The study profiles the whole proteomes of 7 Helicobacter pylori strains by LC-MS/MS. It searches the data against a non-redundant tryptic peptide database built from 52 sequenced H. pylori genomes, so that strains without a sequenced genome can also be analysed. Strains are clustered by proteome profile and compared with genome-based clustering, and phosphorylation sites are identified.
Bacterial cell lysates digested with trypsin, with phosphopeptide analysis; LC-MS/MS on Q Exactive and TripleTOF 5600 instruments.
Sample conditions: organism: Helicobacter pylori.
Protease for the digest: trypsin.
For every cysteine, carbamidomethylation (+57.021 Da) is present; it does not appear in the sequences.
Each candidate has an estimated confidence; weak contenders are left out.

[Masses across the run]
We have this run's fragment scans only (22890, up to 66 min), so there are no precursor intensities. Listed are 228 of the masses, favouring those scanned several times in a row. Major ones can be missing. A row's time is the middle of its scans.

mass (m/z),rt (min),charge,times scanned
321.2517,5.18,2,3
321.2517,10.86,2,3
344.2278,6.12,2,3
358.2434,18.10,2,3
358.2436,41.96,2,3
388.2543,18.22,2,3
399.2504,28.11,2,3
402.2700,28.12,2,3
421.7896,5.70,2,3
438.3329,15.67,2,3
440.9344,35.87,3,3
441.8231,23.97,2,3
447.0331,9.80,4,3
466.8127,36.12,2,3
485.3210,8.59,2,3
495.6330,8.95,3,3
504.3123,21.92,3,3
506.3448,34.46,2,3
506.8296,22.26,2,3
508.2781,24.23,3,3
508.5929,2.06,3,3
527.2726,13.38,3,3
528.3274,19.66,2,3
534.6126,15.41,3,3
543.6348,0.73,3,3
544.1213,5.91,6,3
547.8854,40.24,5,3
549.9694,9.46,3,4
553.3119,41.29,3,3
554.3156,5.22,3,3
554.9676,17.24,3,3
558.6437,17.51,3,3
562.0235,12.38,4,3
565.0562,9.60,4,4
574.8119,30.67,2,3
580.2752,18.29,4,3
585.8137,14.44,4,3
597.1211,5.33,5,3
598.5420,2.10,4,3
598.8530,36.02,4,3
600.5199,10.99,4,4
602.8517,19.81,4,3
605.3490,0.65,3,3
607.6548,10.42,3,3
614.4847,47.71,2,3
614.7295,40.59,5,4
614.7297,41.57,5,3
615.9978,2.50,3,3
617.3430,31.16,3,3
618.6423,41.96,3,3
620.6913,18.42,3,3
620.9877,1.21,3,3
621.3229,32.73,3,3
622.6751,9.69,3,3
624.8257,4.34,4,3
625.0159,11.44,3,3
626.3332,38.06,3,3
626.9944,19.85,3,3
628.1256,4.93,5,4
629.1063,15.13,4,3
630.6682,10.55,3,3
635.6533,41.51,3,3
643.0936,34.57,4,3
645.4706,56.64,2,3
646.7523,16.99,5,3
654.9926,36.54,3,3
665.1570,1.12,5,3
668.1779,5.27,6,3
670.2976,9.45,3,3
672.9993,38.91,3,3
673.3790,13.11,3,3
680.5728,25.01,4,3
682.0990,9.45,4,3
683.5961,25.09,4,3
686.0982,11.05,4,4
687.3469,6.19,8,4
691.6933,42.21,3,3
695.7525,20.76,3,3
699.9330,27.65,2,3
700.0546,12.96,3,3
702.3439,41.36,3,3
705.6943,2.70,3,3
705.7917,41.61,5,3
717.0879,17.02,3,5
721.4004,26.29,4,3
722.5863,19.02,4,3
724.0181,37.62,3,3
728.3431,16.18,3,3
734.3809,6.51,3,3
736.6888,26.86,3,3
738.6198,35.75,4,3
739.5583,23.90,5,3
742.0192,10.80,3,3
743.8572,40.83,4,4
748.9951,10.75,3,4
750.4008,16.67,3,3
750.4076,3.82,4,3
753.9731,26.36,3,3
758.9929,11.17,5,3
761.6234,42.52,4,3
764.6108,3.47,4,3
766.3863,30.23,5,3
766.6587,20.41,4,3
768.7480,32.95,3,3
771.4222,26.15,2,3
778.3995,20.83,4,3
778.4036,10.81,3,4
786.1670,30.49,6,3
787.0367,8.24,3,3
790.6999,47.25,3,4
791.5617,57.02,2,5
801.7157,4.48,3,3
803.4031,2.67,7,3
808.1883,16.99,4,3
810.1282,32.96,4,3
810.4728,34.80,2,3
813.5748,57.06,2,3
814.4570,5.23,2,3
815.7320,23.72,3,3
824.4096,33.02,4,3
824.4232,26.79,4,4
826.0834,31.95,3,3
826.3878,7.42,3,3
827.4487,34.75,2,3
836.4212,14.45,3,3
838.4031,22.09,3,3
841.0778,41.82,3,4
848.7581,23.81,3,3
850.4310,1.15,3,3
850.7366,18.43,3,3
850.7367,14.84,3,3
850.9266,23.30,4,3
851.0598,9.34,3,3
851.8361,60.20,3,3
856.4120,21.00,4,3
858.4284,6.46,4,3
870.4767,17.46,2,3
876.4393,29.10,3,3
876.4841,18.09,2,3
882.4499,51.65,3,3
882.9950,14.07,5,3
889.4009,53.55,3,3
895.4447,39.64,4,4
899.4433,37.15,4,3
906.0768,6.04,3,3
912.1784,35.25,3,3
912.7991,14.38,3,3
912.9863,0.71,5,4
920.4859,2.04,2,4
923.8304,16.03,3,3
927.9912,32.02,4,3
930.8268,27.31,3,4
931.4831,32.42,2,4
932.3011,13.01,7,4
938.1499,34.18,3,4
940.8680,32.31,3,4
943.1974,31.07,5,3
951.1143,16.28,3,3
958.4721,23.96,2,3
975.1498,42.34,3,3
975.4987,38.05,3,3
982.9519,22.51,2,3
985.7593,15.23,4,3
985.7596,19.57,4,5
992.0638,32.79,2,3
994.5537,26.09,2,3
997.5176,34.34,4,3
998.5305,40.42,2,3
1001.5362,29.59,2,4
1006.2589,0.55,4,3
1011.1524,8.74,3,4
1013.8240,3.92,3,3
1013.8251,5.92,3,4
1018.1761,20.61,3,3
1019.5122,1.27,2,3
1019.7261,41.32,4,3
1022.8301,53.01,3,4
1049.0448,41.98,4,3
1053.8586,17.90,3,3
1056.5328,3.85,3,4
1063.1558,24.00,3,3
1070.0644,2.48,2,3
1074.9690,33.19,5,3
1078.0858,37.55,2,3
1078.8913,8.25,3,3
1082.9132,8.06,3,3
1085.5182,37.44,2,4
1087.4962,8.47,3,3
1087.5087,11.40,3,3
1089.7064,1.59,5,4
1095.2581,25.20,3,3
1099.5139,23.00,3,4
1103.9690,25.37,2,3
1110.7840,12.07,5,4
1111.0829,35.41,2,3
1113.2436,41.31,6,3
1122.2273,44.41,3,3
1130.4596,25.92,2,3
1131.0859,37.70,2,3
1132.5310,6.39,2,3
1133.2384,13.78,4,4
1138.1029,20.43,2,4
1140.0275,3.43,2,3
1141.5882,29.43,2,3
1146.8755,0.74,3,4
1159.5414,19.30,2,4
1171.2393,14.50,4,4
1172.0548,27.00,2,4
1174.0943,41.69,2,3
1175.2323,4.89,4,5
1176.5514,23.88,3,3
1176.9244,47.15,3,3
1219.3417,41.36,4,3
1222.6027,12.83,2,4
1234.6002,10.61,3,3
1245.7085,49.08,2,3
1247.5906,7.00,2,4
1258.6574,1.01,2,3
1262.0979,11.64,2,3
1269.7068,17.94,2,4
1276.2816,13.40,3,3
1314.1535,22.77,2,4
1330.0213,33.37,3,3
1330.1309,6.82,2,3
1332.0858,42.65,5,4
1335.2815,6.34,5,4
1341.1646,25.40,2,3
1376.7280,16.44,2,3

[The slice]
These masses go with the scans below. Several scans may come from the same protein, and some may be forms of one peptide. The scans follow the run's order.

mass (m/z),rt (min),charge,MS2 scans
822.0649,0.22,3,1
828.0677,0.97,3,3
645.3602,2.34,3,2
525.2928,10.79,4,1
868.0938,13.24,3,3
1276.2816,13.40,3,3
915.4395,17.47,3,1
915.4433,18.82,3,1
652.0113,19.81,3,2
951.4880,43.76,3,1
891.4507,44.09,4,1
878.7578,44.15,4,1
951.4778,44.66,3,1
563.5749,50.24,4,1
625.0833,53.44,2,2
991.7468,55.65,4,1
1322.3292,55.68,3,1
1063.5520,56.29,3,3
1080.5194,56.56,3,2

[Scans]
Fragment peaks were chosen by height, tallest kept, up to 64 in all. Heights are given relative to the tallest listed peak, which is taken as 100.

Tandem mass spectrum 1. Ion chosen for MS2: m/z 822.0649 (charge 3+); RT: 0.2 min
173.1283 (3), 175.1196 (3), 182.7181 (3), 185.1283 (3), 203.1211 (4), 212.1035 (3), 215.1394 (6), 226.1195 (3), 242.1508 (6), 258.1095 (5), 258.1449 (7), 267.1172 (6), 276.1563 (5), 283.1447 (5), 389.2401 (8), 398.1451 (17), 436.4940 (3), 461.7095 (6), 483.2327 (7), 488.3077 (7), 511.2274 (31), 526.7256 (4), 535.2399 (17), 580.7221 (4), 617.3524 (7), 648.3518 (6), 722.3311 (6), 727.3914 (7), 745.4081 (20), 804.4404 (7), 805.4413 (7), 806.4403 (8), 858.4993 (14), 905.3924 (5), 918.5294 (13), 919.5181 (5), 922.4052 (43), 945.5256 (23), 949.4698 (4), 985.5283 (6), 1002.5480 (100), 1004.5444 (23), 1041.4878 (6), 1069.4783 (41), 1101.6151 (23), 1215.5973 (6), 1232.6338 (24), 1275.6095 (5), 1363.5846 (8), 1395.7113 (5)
Ions assigned:
m/z 1002.5480: y9
m/z 922.4052: b8
m/z 1069.4783: b9
m/z 511.2274: b4
m/z 945.5256: y8
m/z 1101.6151: y10
m/z 745.4081: y6
m/z 398.1451: b3
m/z 535.2399: b9^2
m/z 858.4993: y7
m/z 1363.5846: b11
m/z 389.2401: y3
m/z 483.2327: a4
m/z 488.3077: y4
m/z 727.3914: y6-H2O
m/z 617.3524: y5
m/z 258.1449: y2-H2O
m/z 985.5283: y9-NH3
m/z 461.7095: b8^2
m/z 242.1508: IQ internal
m/z 1395.7113: y12
m/z 905.3924: b8-NH3
m/z 276.1563: y2
m/z 258.1095: QE internal
m/z 526.7256: b9-NH3^2
Matches:
  YD[Dehydrated]HIPENAFYMVGSIQEVLEK (fairly high, 85%)

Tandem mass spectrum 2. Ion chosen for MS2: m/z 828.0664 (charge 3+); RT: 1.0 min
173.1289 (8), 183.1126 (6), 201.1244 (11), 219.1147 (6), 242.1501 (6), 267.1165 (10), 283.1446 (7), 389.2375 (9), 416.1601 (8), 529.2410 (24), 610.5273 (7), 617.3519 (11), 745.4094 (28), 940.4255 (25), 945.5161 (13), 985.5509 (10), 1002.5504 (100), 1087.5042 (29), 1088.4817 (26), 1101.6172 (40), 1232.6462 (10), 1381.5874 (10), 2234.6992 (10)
Against scan 1, the neutral mass is about 18.00 Da heavier. The peaks in common include scan 1's y3, y5, y6, y8, y9 and y10. Moved by the same mass: that scan's b3 to 416.1601, b4 to 529.2410, b8 to 940.4255, b9 to 1087.5042, b11 to 1381.5874.
Ions assigned:
m/z 1002.5504: y9
m/z 1101.6172: y10
m/z 1087.5042: b9
m/z 745.4094: y6
m/z 940.4255: b8
m/z 529.2410: b4
m/z 945.5161: y8
m/z 201.1244: SI internal
m/z 617.3519: y5
m/z 1381.5874: b11
m/z 1232.6462: y11
m/z 389.2375: y3
m/z 173.1289: SI-CO internal
m/z 416.1601: b3
m/z 219.1147: AF internal
m/z 183.1126: SI-H2O internal
m/z 242.1501: IQ internal
Matches:
  YDHIPENAFYMVGSIQEVLEK (fairly high, 90%)

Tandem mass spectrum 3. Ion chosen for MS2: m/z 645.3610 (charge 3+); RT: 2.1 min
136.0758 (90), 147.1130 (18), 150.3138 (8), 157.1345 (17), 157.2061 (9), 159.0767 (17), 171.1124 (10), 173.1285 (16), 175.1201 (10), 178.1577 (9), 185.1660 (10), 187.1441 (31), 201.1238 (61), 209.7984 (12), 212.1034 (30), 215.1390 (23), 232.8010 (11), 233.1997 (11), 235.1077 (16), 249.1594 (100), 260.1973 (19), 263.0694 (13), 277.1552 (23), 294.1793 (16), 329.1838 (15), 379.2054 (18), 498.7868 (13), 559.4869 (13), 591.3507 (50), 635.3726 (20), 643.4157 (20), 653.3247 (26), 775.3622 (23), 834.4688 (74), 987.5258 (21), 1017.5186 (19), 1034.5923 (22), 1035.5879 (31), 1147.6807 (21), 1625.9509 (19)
Ions assigned:
m/z 249.1594: a2
m/z 136.0758: Imm-Y
m/z 834.4688: y7
m/z 201.1238: LS internal
m/z 187.1441: TL-CO internal
m/z 212.1034: PN internal
m/z 277.1552: b2
m/z 215.1390: TL internal
m/z 1034.5923: y9
m/z 1147.6807: y10
m/z 987.5258: b9
m/z 635.3726: y5
m/z 260.1973: y2
m/z 147.1130: y1
m/z 173.1285: LS-CO internal
Matches:
  LYTPNPTLSLAQFLDLK (high, 99%)

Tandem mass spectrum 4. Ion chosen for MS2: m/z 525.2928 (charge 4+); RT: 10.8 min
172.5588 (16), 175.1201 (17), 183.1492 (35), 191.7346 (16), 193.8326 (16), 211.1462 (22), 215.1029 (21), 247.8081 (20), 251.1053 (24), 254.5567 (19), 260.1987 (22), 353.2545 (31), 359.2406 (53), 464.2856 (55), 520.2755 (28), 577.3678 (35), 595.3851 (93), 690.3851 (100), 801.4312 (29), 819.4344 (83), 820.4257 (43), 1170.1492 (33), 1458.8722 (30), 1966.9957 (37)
Ions assigned:
m/z 690.3851: y6
m/z 595.3851: b6
m/z 819.4344: y7
m/z 464.2856: b5-H2O
m/z 577.3678: b6-H2O
m/z 183.1492: a2
m/z 801.4312: y7-H2O
m/z 520.2755: y4
m/z 260.1987: y2
m/z 211.1462: b2
Matches:
  PLGITLLEASNGLEGLEMLK (fairly high, 90%)

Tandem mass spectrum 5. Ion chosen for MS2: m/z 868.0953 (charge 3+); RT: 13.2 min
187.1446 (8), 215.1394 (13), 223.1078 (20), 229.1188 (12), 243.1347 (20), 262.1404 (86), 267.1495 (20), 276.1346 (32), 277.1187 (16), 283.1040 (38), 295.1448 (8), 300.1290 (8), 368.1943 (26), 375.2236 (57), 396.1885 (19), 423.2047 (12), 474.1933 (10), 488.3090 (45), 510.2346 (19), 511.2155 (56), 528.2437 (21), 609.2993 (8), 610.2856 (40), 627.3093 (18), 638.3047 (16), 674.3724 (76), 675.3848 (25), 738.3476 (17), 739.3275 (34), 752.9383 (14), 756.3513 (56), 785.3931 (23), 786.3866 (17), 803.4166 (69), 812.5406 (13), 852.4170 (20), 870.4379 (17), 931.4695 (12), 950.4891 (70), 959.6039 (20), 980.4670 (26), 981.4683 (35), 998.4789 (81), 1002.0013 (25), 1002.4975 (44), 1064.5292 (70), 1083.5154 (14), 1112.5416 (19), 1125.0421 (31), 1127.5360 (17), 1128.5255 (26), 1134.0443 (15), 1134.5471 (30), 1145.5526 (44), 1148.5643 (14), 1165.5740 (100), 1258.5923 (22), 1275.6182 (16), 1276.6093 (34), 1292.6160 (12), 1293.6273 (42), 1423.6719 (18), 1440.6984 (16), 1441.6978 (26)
Ions assigned:
m/z 511.2155: b6-NH3
m/z 1002.4975: b17^2 M+1
m/z 1125.0421: b19-H2O^2
m/z 1134.5471: b19^2 M+1
m/z 1002.0013: b17^2
m/z 528.2437: b6
m/z 223.1078: y2
m/z 510.2346: b6-H2O
m/z 1134.0443: b19^2
m/z 1083.5154: b18^2
Matches:
  ANGADVDYRRLYAFYINYTIGF (low, 60%)

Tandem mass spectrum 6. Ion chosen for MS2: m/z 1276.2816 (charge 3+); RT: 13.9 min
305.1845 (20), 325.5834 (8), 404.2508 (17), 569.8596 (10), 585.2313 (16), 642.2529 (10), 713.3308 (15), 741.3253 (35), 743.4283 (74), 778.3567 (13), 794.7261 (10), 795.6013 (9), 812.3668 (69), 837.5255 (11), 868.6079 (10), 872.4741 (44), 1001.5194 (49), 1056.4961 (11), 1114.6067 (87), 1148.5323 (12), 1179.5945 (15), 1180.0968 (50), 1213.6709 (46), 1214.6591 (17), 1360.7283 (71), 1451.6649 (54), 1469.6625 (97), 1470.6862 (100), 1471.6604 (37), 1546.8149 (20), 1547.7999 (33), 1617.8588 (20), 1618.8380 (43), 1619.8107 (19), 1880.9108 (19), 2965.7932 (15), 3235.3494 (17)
Ions assigned:
m/z 1469.6625: b13
m/z 1114.6067: y10
m/z 743.4283: y7
m/z 1360.7283: y12
m/z 1451.6649: b13-H2O
m/z 1001.5194: y9
m/z 1213.6709: y11
m/z 872.4741: y8
m/z 1546.8149: y13
m/z 1617.8588: y14
m/z 305.1845: y3
m/z 404.2508: y4
m/z 585.2313: PPCTE internal
m/z 1179.5945: y21^2
m/z 778.3567: b6
m/z 642.2529: PPCTEG internal
Matches:
  SINYYHFN[Deamidated]GSLTAPPCTEGVAWFVIEEPLEVSAK (fairly high, 90%)

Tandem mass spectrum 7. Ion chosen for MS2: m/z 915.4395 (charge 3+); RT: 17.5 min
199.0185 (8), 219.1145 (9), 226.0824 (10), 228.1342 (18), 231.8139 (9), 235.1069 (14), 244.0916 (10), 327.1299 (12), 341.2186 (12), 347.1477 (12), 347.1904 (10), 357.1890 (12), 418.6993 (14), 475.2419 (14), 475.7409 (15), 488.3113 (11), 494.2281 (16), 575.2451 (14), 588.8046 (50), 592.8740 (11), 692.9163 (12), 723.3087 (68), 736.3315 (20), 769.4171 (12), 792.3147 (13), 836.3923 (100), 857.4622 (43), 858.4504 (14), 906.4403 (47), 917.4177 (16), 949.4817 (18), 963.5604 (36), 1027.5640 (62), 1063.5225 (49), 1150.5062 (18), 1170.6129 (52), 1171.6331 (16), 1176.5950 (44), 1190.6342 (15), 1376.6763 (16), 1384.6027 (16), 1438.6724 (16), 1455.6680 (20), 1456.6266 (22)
Ions assigned:
m/z 836.3923: b7
m/z 723.3087: b6
m/z 588.8046: b10^2
m/z 1063.5225: b9
m/z 906.4403: y8
m/z 1176.5950: b10
m/z 1455.6680: y13
m/z 736.3315: y6
m/z 949.4817: b8
m/z 1150.5062: y10
m/z 228.1342: IN internal
m/z 1384.6027: y12
m/z 494.2281: y4
m/z 475.7409: b8^2 M+1
m/z 418.6993: b7^2
m/z 235.1069: SF internal
m/z 475.2419: b8^2
m/z 341.2186: IIN internal
m/z 347.1904: y3
Matches:
  HQAEEQIINLIASFDEGLNQM[Oxidation]AEK (fairly high, 90%)

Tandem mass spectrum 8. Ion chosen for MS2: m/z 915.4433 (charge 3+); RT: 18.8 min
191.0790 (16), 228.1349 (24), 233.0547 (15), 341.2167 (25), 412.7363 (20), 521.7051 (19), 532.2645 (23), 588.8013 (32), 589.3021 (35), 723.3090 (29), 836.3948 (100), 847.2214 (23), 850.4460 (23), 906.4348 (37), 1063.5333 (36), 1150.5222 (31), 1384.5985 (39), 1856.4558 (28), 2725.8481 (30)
Same precursor as scan 7. Shared peaks include scan 7's b6, b7, b9, b10^2, y8, y10 and y12.
Ions assigned:
m/z 836.3948: b7
m/z 1384.5985: y12
m/z 906.4348: y8
m/z 1063.5333: b9
m/z 589.3021: b10^2 M+1
m/z 588.8013: b10^2
m/z 1150.5222: y10
m/z 723.3090: b6
m/z 228.1349: IN internal
m/z 532.2645: b9^2
Matches:
  HQAEEQIINLIASFDEGLNQM[Oxidation]AEK (fairly high, 90%)

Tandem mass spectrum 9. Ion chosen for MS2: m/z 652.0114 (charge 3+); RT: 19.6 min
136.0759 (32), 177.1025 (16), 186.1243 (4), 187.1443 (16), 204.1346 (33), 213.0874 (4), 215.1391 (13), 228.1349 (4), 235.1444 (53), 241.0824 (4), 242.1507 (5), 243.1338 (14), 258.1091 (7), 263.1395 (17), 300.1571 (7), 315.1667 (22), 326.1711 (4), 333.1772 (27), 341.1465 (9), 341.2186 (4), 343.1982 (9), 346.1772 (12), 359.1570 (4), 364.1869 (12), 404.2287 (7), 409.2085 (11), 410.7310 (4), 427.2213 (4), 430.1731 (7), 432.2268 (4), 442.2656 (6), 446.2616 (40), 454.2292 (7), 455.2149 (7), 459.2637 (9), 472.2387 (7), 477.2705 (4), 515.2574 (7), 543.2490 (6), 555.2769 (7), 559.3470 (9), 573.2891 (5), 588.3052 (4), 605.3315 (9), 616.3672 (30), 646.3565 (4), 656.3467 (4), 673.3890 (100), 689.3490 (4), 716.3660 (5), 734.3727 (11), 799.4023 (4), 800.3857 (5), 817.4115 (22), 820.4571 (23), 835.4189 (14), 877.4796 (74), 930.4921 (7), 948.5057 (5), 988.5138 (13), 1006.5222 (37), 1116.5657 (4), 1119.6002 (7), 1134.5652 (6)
Ions assigned:
m/z 673.3890: y7
m/z 877.4796: y9
m/z 235.1444: a2
m/z 446.2616: y4
m/z 1006.5222: y10
m/z 204.1346: y2
m/z 136.0759: Imm-Y
m/z 616.3672: y6
m/z 333.1772: y3
m/z 820.4571: y8
m/z 315.1667: y3-H2O
m/z 817.4115: b7-H2O
m/z 263.1395: b2
m/z 187.1443: TL-CO internal
m/z 243.1338: LE internal
m/z 835.4189: b7
m/z 215.1391: TL internal
m/z 988.5138: y10-H2O
m/z 346.1772: b3-H2O
m/z 364.1869: b3
m/z 734.3727: b6
m/z 343.1982: TLQ internal
m/z 559.3470: y5
m/z 459.2637: b4-H2O
m/z 605.3315: b5
m/z 341.1465: QET-H2O internal
m/z 258.1091: QE internal
m/z 300.1571: LEG internal
m/z 1119.6002: y11
m/z 472.2387: TLQE internal
m/z 930.4921: b8-H2O
m/z 1134.5652: b10
m/z 442.2656: VTLQ internal
m/z 242.1507: LQ internal
m/z 948.5057: b8
m/z 716.3660: b6-H2O
m/z 410.7310: y8^2
m/z 341.2186: GGIL internal
m/z 477.2705: b4
m/z 186.1243: y2-H2O
m/z 228.1349: GGI internal
m/z 359.1570: QET internal
m/z 1116.5657: b10-H2O
m/z 588.3052: b5-NH3
Matches:
  YVTLQETLEGFGGILEGK (high, 99%)

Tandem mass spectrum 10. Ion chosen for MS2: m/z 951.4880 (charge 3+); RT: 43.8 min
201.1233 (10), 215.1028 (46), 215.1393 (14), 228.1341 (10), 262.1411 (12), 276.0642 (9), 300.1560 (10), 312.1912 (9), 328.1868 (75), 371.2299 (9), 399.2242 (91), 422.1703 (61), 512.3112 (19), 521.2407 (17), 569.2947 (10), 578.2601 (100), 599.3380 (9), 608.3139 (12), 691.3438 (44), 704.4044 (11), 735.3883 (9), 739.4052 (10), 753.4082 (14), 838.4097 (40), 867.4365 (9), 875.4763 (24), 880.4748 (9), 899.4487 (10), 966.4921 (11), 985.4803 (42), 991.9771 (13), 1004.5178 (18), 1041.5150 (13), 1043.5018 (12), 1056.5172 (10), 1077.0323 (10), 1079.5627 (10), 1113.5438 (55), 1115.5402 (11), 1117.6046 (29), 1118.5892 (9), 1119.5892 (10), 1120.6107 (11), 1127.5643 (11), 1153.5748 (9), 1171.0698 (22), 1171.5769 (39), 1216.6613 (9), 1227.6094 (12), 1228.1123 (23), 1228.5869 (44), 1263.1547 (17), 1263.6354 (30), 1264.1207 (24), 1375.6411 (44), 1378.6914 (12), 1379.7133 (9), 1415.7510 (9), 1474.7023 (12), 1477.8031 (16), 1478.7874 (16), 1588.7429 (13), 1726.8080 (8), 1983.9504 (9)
Ions assigned:
m/z 578.2601: y5
m/z 399.2242: b4
m/z 328.1868: b3
m/z 422.1703: y3
m/z 1113.5438: y10
m/z 215.1028: b2
m/z 691.3438: y6
m/z 1375.6411: y12
m/z 985.4803: y8
m/z 838.4097: y7
m/z 1171.5769: y22^2 M+1
m/z 1228.1123: y23^2 M+1
m/z 1171.0698: y22^2
m/z 512.3112: b5
m/z 521.2407: y4
m/z 1477.8031: b15
m/z 753.4082: b8-H2O
m/z 1041.5150: y19^2
m/z 1588.7429: y14
m/z 991.9771: y18^2
m/z 1227.6094: y23^2
m/z 262.1411: y2
m/z 1474.7023: y13
m/z 1127.5643: y21^2
m/z 201.1233: LS internal
m/z 739.4052: b15^2
m/z 228.1341: AVG internal
m/z 1056.5172: y9
m/z 1077.0323: y20^2
m/z 371.2299: a4
m/z 599.3380: b6
m/z 276.0642: CD internal
Matches:
  DVIALSTAVGLSHNVFDGAFFLGVCDK (fairly high, 90%)

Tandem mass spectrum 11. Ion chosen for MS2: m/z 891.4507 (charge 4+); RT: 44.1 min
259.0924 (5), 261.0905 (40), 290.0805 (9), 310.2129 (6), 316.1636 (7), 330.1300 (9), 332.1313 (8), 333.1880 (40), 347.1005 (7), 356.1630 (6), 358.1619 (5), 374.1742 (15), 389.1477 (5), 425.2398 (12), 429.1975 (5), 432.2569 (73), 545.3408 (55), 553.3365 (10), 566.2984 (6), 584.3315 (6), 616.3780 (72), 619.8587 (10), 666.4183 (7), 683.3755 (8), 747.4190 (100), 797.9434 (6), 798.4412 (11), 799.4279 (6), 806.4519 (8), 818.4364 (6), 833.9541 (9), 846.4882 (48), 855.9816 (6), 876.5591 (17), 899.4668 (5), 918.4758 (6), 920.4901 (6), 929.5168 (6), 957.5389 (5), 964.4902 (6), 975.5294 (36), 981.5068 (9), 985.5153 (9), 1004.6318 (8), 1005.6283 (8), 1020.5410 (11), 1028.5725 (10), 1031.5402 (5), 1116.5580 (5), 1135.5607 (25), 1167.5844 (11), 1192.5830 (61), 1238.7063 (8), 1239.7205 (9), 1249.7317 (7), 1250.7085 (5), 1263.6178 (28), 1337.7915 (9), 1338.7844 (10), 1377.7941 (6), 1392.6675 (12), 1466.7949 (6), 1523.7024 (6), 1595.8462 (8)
Ions assigned:
m/z 747.4190: y7
m/z 432.2569: y4
m/z 616.3780: y6
m/z 1192.5830: y11
m/z 545.3408: y5
m/z 846.4882: y8
m/z 261.0905: b2
m/z 333.1880: y3
m/z 975.5294: y9
m/z 1263.6178: y12
m/z 1135.5607: y10
m/z 374.1742: b3
m/z 425.2398: PIVD internal
m/z 1392.6675: y13
m/z 1020.5410: b18^2
m/z 553.3365: PIVDK internal
m/z 330.1300: EEA internal
m/z 290.0805: CE internal
m/z 806.4519: b14^2
m/z 683.3755: b6
m/z 1249.7317: b11
m/z 347.1005: GCE internal
m/z 316.1636: y3-NH3
m/z 1377.7941: b12
m/z 310.2129: PIV internal
m/z 1523.7024: y14
m/z 356.1630: b3-H2O
m/z 566.2984: b5-H2O
m/z 855.9816: b15^2
m/z 429.1975: AVEE internal
m/z 389.1477: CEV internal
m/z 358.1619: VEE internal
m/z 259.0924: EE internal
Matches:
  EMLPIVDKPLIQYAVEEAMEAGCEVMAIVTGR (high, 99%)

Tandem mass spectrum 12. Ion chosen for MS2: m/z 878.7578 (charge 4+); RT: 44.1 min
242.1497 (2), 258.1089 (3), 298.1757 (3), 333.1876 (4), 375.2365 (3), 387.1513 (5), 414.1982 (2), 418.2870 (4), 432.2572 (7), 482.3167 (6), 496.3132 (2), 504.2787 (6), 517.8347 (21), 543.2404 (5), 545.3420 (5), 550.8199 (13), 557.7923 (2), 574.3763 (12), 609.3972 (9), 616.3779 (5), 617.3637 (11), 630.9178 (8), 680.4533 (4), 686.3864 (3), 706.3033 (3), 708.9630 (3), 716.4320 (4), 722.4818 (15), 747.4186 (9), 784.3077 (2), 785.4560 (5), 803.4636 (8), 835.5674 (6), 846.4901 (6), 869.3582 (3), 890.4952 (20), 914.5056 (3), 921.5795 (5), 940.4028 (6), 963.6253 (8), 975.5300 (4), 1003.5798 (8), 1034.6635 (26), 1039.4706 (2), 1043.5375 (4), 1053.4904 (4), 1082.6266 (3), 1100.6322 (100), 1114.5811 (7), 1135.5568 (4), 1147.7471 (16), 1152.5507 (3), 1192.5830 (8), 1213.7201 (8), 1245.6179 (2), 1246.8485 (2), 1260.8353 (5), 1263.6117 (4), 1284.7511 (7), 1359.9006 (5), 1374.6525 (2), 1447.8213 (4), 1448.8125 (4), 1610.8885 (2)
Ions assigned:
m/z 1100.6322: y10
m/z 1034.6635: b10
m/z 890.4952: y8
m/z 1147.7471: b11
m/z 722.4818: b7
m/z 550.8199: y10^2
m/z 617.3637: y5
m/z 609.3972: b6
m/z 1213.7201: y11
m/z 803.4636: y7
m/z 1003.5798: y9
m/z 963.6253: b9
m/z 1284.7511: y12
m/z 835.5674: b8
m/z 504.2787: y4
m/z 387.1513: QEE internal
m/z 1359.9006: b13
m/z 1260.8353: b12
m/z 785.4560: y7-H2O
m/z 1448.8125: y13 M+1
m/z 1447.8213: y13
m/z 716.4320: y6
m/z 1082.6266: y10-H2O
m/z 375.2365: y3
m/z 258.1089: QE internal
m/z 298.1757: PLS internal
m/z 242.1497: IQ internal
m/z 414.1982: GVQE internal
m/z 1610.8885: y14
m/z 496.3132: PLTLA internal
Matches:
  IPLTLAIIQALLVGVQEEYYAIPLSSVLETVR (high, 98%)

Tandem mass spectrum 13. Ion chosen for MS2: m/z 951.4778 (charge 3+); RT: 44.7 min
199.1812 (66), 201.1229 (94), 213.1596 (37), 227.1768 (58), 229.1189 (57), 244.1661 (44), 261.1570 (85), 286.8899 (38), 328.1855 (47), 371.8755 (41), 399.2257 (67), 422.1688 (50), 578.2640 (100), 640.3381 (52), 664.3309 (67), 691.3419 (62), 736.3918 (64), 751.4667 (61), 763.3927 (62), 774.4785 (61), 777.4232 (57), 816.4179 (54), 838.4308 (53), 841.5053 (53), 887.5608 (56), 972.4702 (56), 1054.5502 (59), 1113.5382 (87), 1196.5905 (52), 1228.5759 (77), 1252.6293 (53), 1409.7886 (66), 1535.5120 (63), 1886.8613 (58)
The same precursor as scan 10. Shared peaks include that scan's b3, b4, y3, y5, y6 and y10.
Ions assigned:
m/z 578.2640: y5
m/z 1113.5382: y10
m/z 1228.5759: y11
m/z 399.2257: b4
m/z 691.3419: y6
m/z 422.1688: y3
m/z 328.1855: b3
Matches:
  DVIALSTAVGLSHNVFDGAFFLGVCDK (fairly high, 90%)

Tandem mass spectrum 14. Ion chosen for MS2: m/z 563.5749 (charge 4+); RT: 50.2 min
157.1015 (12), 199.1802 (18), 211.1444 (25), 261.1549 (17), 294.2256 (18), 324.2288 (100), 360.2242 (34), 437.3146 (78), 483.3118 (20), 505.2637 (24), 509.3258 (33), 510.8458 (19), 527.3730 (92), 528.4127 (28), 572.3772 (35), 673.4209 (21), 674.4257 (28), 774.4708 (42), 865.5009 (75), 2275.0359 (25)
Ions assigned:
m/z 324.2288: b3
m/z 437.3146: b4
m/z 865.5009: b8
m/z 774.4708: y7
m/z 572.3772: y5
m/z 360.2242: y3
m/z 211.1444: b2
m/z 673.4209: y6
m/z 261.1549: y2
Matches:
  PLLIIAEDIEGEALTTLVVNK (fairly high, 90%)

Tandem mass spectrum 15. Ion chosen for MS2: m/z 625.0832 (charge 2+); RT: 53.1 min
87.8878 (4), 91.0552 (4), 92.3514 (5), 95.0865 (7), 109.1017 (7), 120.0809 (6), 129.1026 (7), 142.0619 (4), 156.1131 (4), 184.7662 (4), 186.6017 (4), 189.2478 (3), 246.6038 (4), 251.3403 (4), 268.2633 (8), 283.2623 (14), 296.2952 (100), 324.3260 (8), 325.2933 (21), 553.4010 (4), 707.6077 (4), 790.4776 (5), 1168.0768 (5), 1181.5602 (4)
Ions assigned: nothing assigned
Matches: unknown

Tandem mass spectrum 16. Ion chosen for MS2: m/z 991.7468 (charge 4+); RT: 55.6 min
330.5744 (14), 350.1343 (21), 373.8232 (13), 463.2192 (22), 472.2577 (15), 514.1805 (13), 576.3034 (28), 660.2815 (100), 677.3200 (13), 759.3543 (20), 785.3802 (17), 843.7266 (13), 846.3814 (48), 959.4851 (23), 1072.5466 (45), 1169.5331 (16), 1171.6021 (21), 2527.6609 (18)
Ions assigned:
m/z 660.2815: y6
m/z 846.3814: y8
m/z 1072.5466: y10
m/z 576.3034: b5
m/z 463.2192: b4
m/z 350.1343: b3
m/z 759.3543: y7
m/z 514.1805: PEGDD internal
Matches:
  SDFLIIENVGNLVCPSSYNLGAAMNIVLLSVPEGDDK (fairly high, 90%)

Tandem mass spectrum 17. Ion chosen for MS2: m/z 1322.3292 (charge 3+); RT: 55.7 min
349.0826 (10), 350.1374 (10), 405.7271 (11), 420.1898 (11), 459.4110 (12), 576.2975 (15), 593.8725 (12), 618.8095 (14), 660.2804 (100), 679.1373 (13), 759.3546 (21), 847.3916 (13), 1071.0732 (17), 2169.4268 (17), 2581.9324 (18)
Ions assigned:
m/z 660.2804: y6
m/z 759.3546: y7
m/z 576.2975: b5
m/z 350.1374: b3
Matches:
  SDFLIIENVGNLVCPSSYNLGAAMNIVLLSVPEGDDK picked at isotope +1 (very low, 35%)
  SDFLIIENVGNLVCPSSYNLGAAMN[Deamidated]IVLLSVPEGDDK (very low, 5%)
  SDFLIIENVGNLVCPSSYN[Deamidated]LGAAMNIVLLSVPEGDDK (very low, 5%)
  SDFLIIENVGN[Deamidated]LVCPSSYNLGAAMNIVLLSVPEGDDK (very low, 5%)
Deamidation and a 13C precursor both add about 1 Da.

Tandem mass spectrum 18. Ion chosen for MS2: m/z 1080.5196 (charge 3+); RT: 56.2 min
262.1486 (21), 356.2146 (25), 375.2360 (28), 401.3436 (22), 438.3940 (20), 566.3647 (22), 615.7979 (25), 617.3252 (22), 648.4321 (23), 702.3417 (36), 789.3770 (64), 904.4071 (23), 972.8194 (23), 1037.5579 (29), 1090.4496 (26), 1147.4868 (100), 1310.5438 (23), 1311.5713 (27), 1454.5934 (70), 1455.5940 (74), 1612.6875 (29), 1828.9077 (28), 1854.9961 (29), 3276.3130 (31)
Ions assigned:
m/z 1147.4868: y11
m/z 1455.5940: y14 M+1
m/z 1454.5934: y14
m/z 789.3770: y7
m/z 702.3417: y6
m/z 375.2360: y3
m/z 1090.4496: y10
m/z 356.2146: b3
m/z 1310.5438: y12
m/z 904.4071: y8
m/z 262.1486: y2
Matches:
  EILVAYGVDIDAVAGWLGSYGGEDSPDDISR (fairly high, 90%)

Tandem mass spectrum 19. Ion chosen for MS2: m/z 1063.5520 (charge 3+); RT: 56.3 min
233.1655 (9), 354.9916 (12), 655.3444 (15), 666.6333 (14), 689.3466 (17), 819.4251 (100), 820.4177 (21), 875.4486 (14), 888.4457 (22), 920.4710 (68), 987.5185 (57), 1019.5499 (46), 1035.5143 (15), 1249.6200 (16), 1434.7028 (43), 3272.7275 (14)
Ions assigned:
m/z 819.4251: y7
m/z 920.4710: y8
m/z 987.5185: b9
m/z 1019.5499: y9
m/z 1434.7028: y13
m/z 888.4457: b8
m/z 689.3466: b6
Matches:
  ALFEDIQAVIAEQLNVDTAQVTPEAEFVK (fairly high, 90%)

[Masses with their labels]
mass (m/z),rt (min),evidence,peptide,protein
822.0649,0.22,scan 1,YD[Dehydrated]HIPENAFYMVGSIQEVLEK,atpD
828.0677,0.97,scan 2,YDHIPENAFYMVGSIQEVLEK,atpD
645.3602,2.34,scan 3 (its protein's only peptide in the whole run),LYTPNPTLSLAQFLDLK,dnaA (rests on one peptide)
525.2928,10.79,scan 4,PLGITLLEASNGLEGLEMLK,a variant or close relative of cheAY
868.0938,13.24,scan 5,ANGADVDYRRLYAFYINYTIGF (uncertain),"hopG, if the peptide is right"
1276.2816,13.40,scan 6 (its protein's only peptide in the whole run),SINYYHFN[Deamidated]GSLTAPPCTEGVAWFVIEEPLEVSAK,carbonic anhydrase (A0A2A6XFN4) (rests on one peptide)
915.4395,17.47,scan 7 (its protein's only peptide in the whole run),HQAEEQIINLIASFDEGLNQM[Oxidation]AEK,a variant or close relative of Histidine kinase (A0AAD1DB59) (rests on one peptide)
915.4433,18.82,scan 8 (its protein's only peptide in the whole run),HQAEEQIINLIASFDEGLNQM[Oxidation]AEK,a variant or close relative of Histidine kinase (A0AAD1DB59) (rests on one peptide)
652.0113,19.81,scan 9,YVTLQETLEGFGGILEGK,atpD
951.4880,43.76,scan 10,DVIALSTAVGLSHNVFDGAFFLGVCDK,edd
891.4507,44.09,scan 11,EMLPIVDKPLIQYAVEEAMEAGCEVMAIVTGR,galU
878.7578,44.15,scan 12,IPLTLAIIQALLVGVQEEYYAIPLSSVLETVR,cheAY
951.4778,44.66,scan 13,DVIALSTAVGLSHNVFDGAFFLGVCDK,edd
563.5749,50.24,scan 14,PLLIIAEDIEGEALTTLVVNK,groEL
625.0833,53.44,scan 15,unassigned,-
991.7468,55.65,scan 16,SDFLIIENVGNLVCPSSYNLGAAMNIVLLSVPEGDDK,hypB
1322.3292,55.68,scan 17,SDFLIIENVGNLVCPSSYNLGAAMNIVLLSVPEGDDK picked at isotope +1 (only a guess),"hypB, if the peptide is right"
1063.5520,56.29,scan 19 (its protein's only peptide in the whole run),ALFEDIQAVIAEQLNVDTAQVTPEAEFVK,acpP (rests on one peptide)
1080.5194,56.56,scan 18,EILVAYGVDIDAVAGWLGSYGGEDSPDDISR,pgdA

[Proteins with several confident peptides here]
- Scans 1, 2 and 9: 2 peptides of ATP synthase subunit beta (atpD, P55988). These scans cover residues 424-462 of its 469 residues.
- Scans 4 and 12: 2 peptides of Sensor histidine kinase CheAY (cheAY, O25153) or of its close relatives.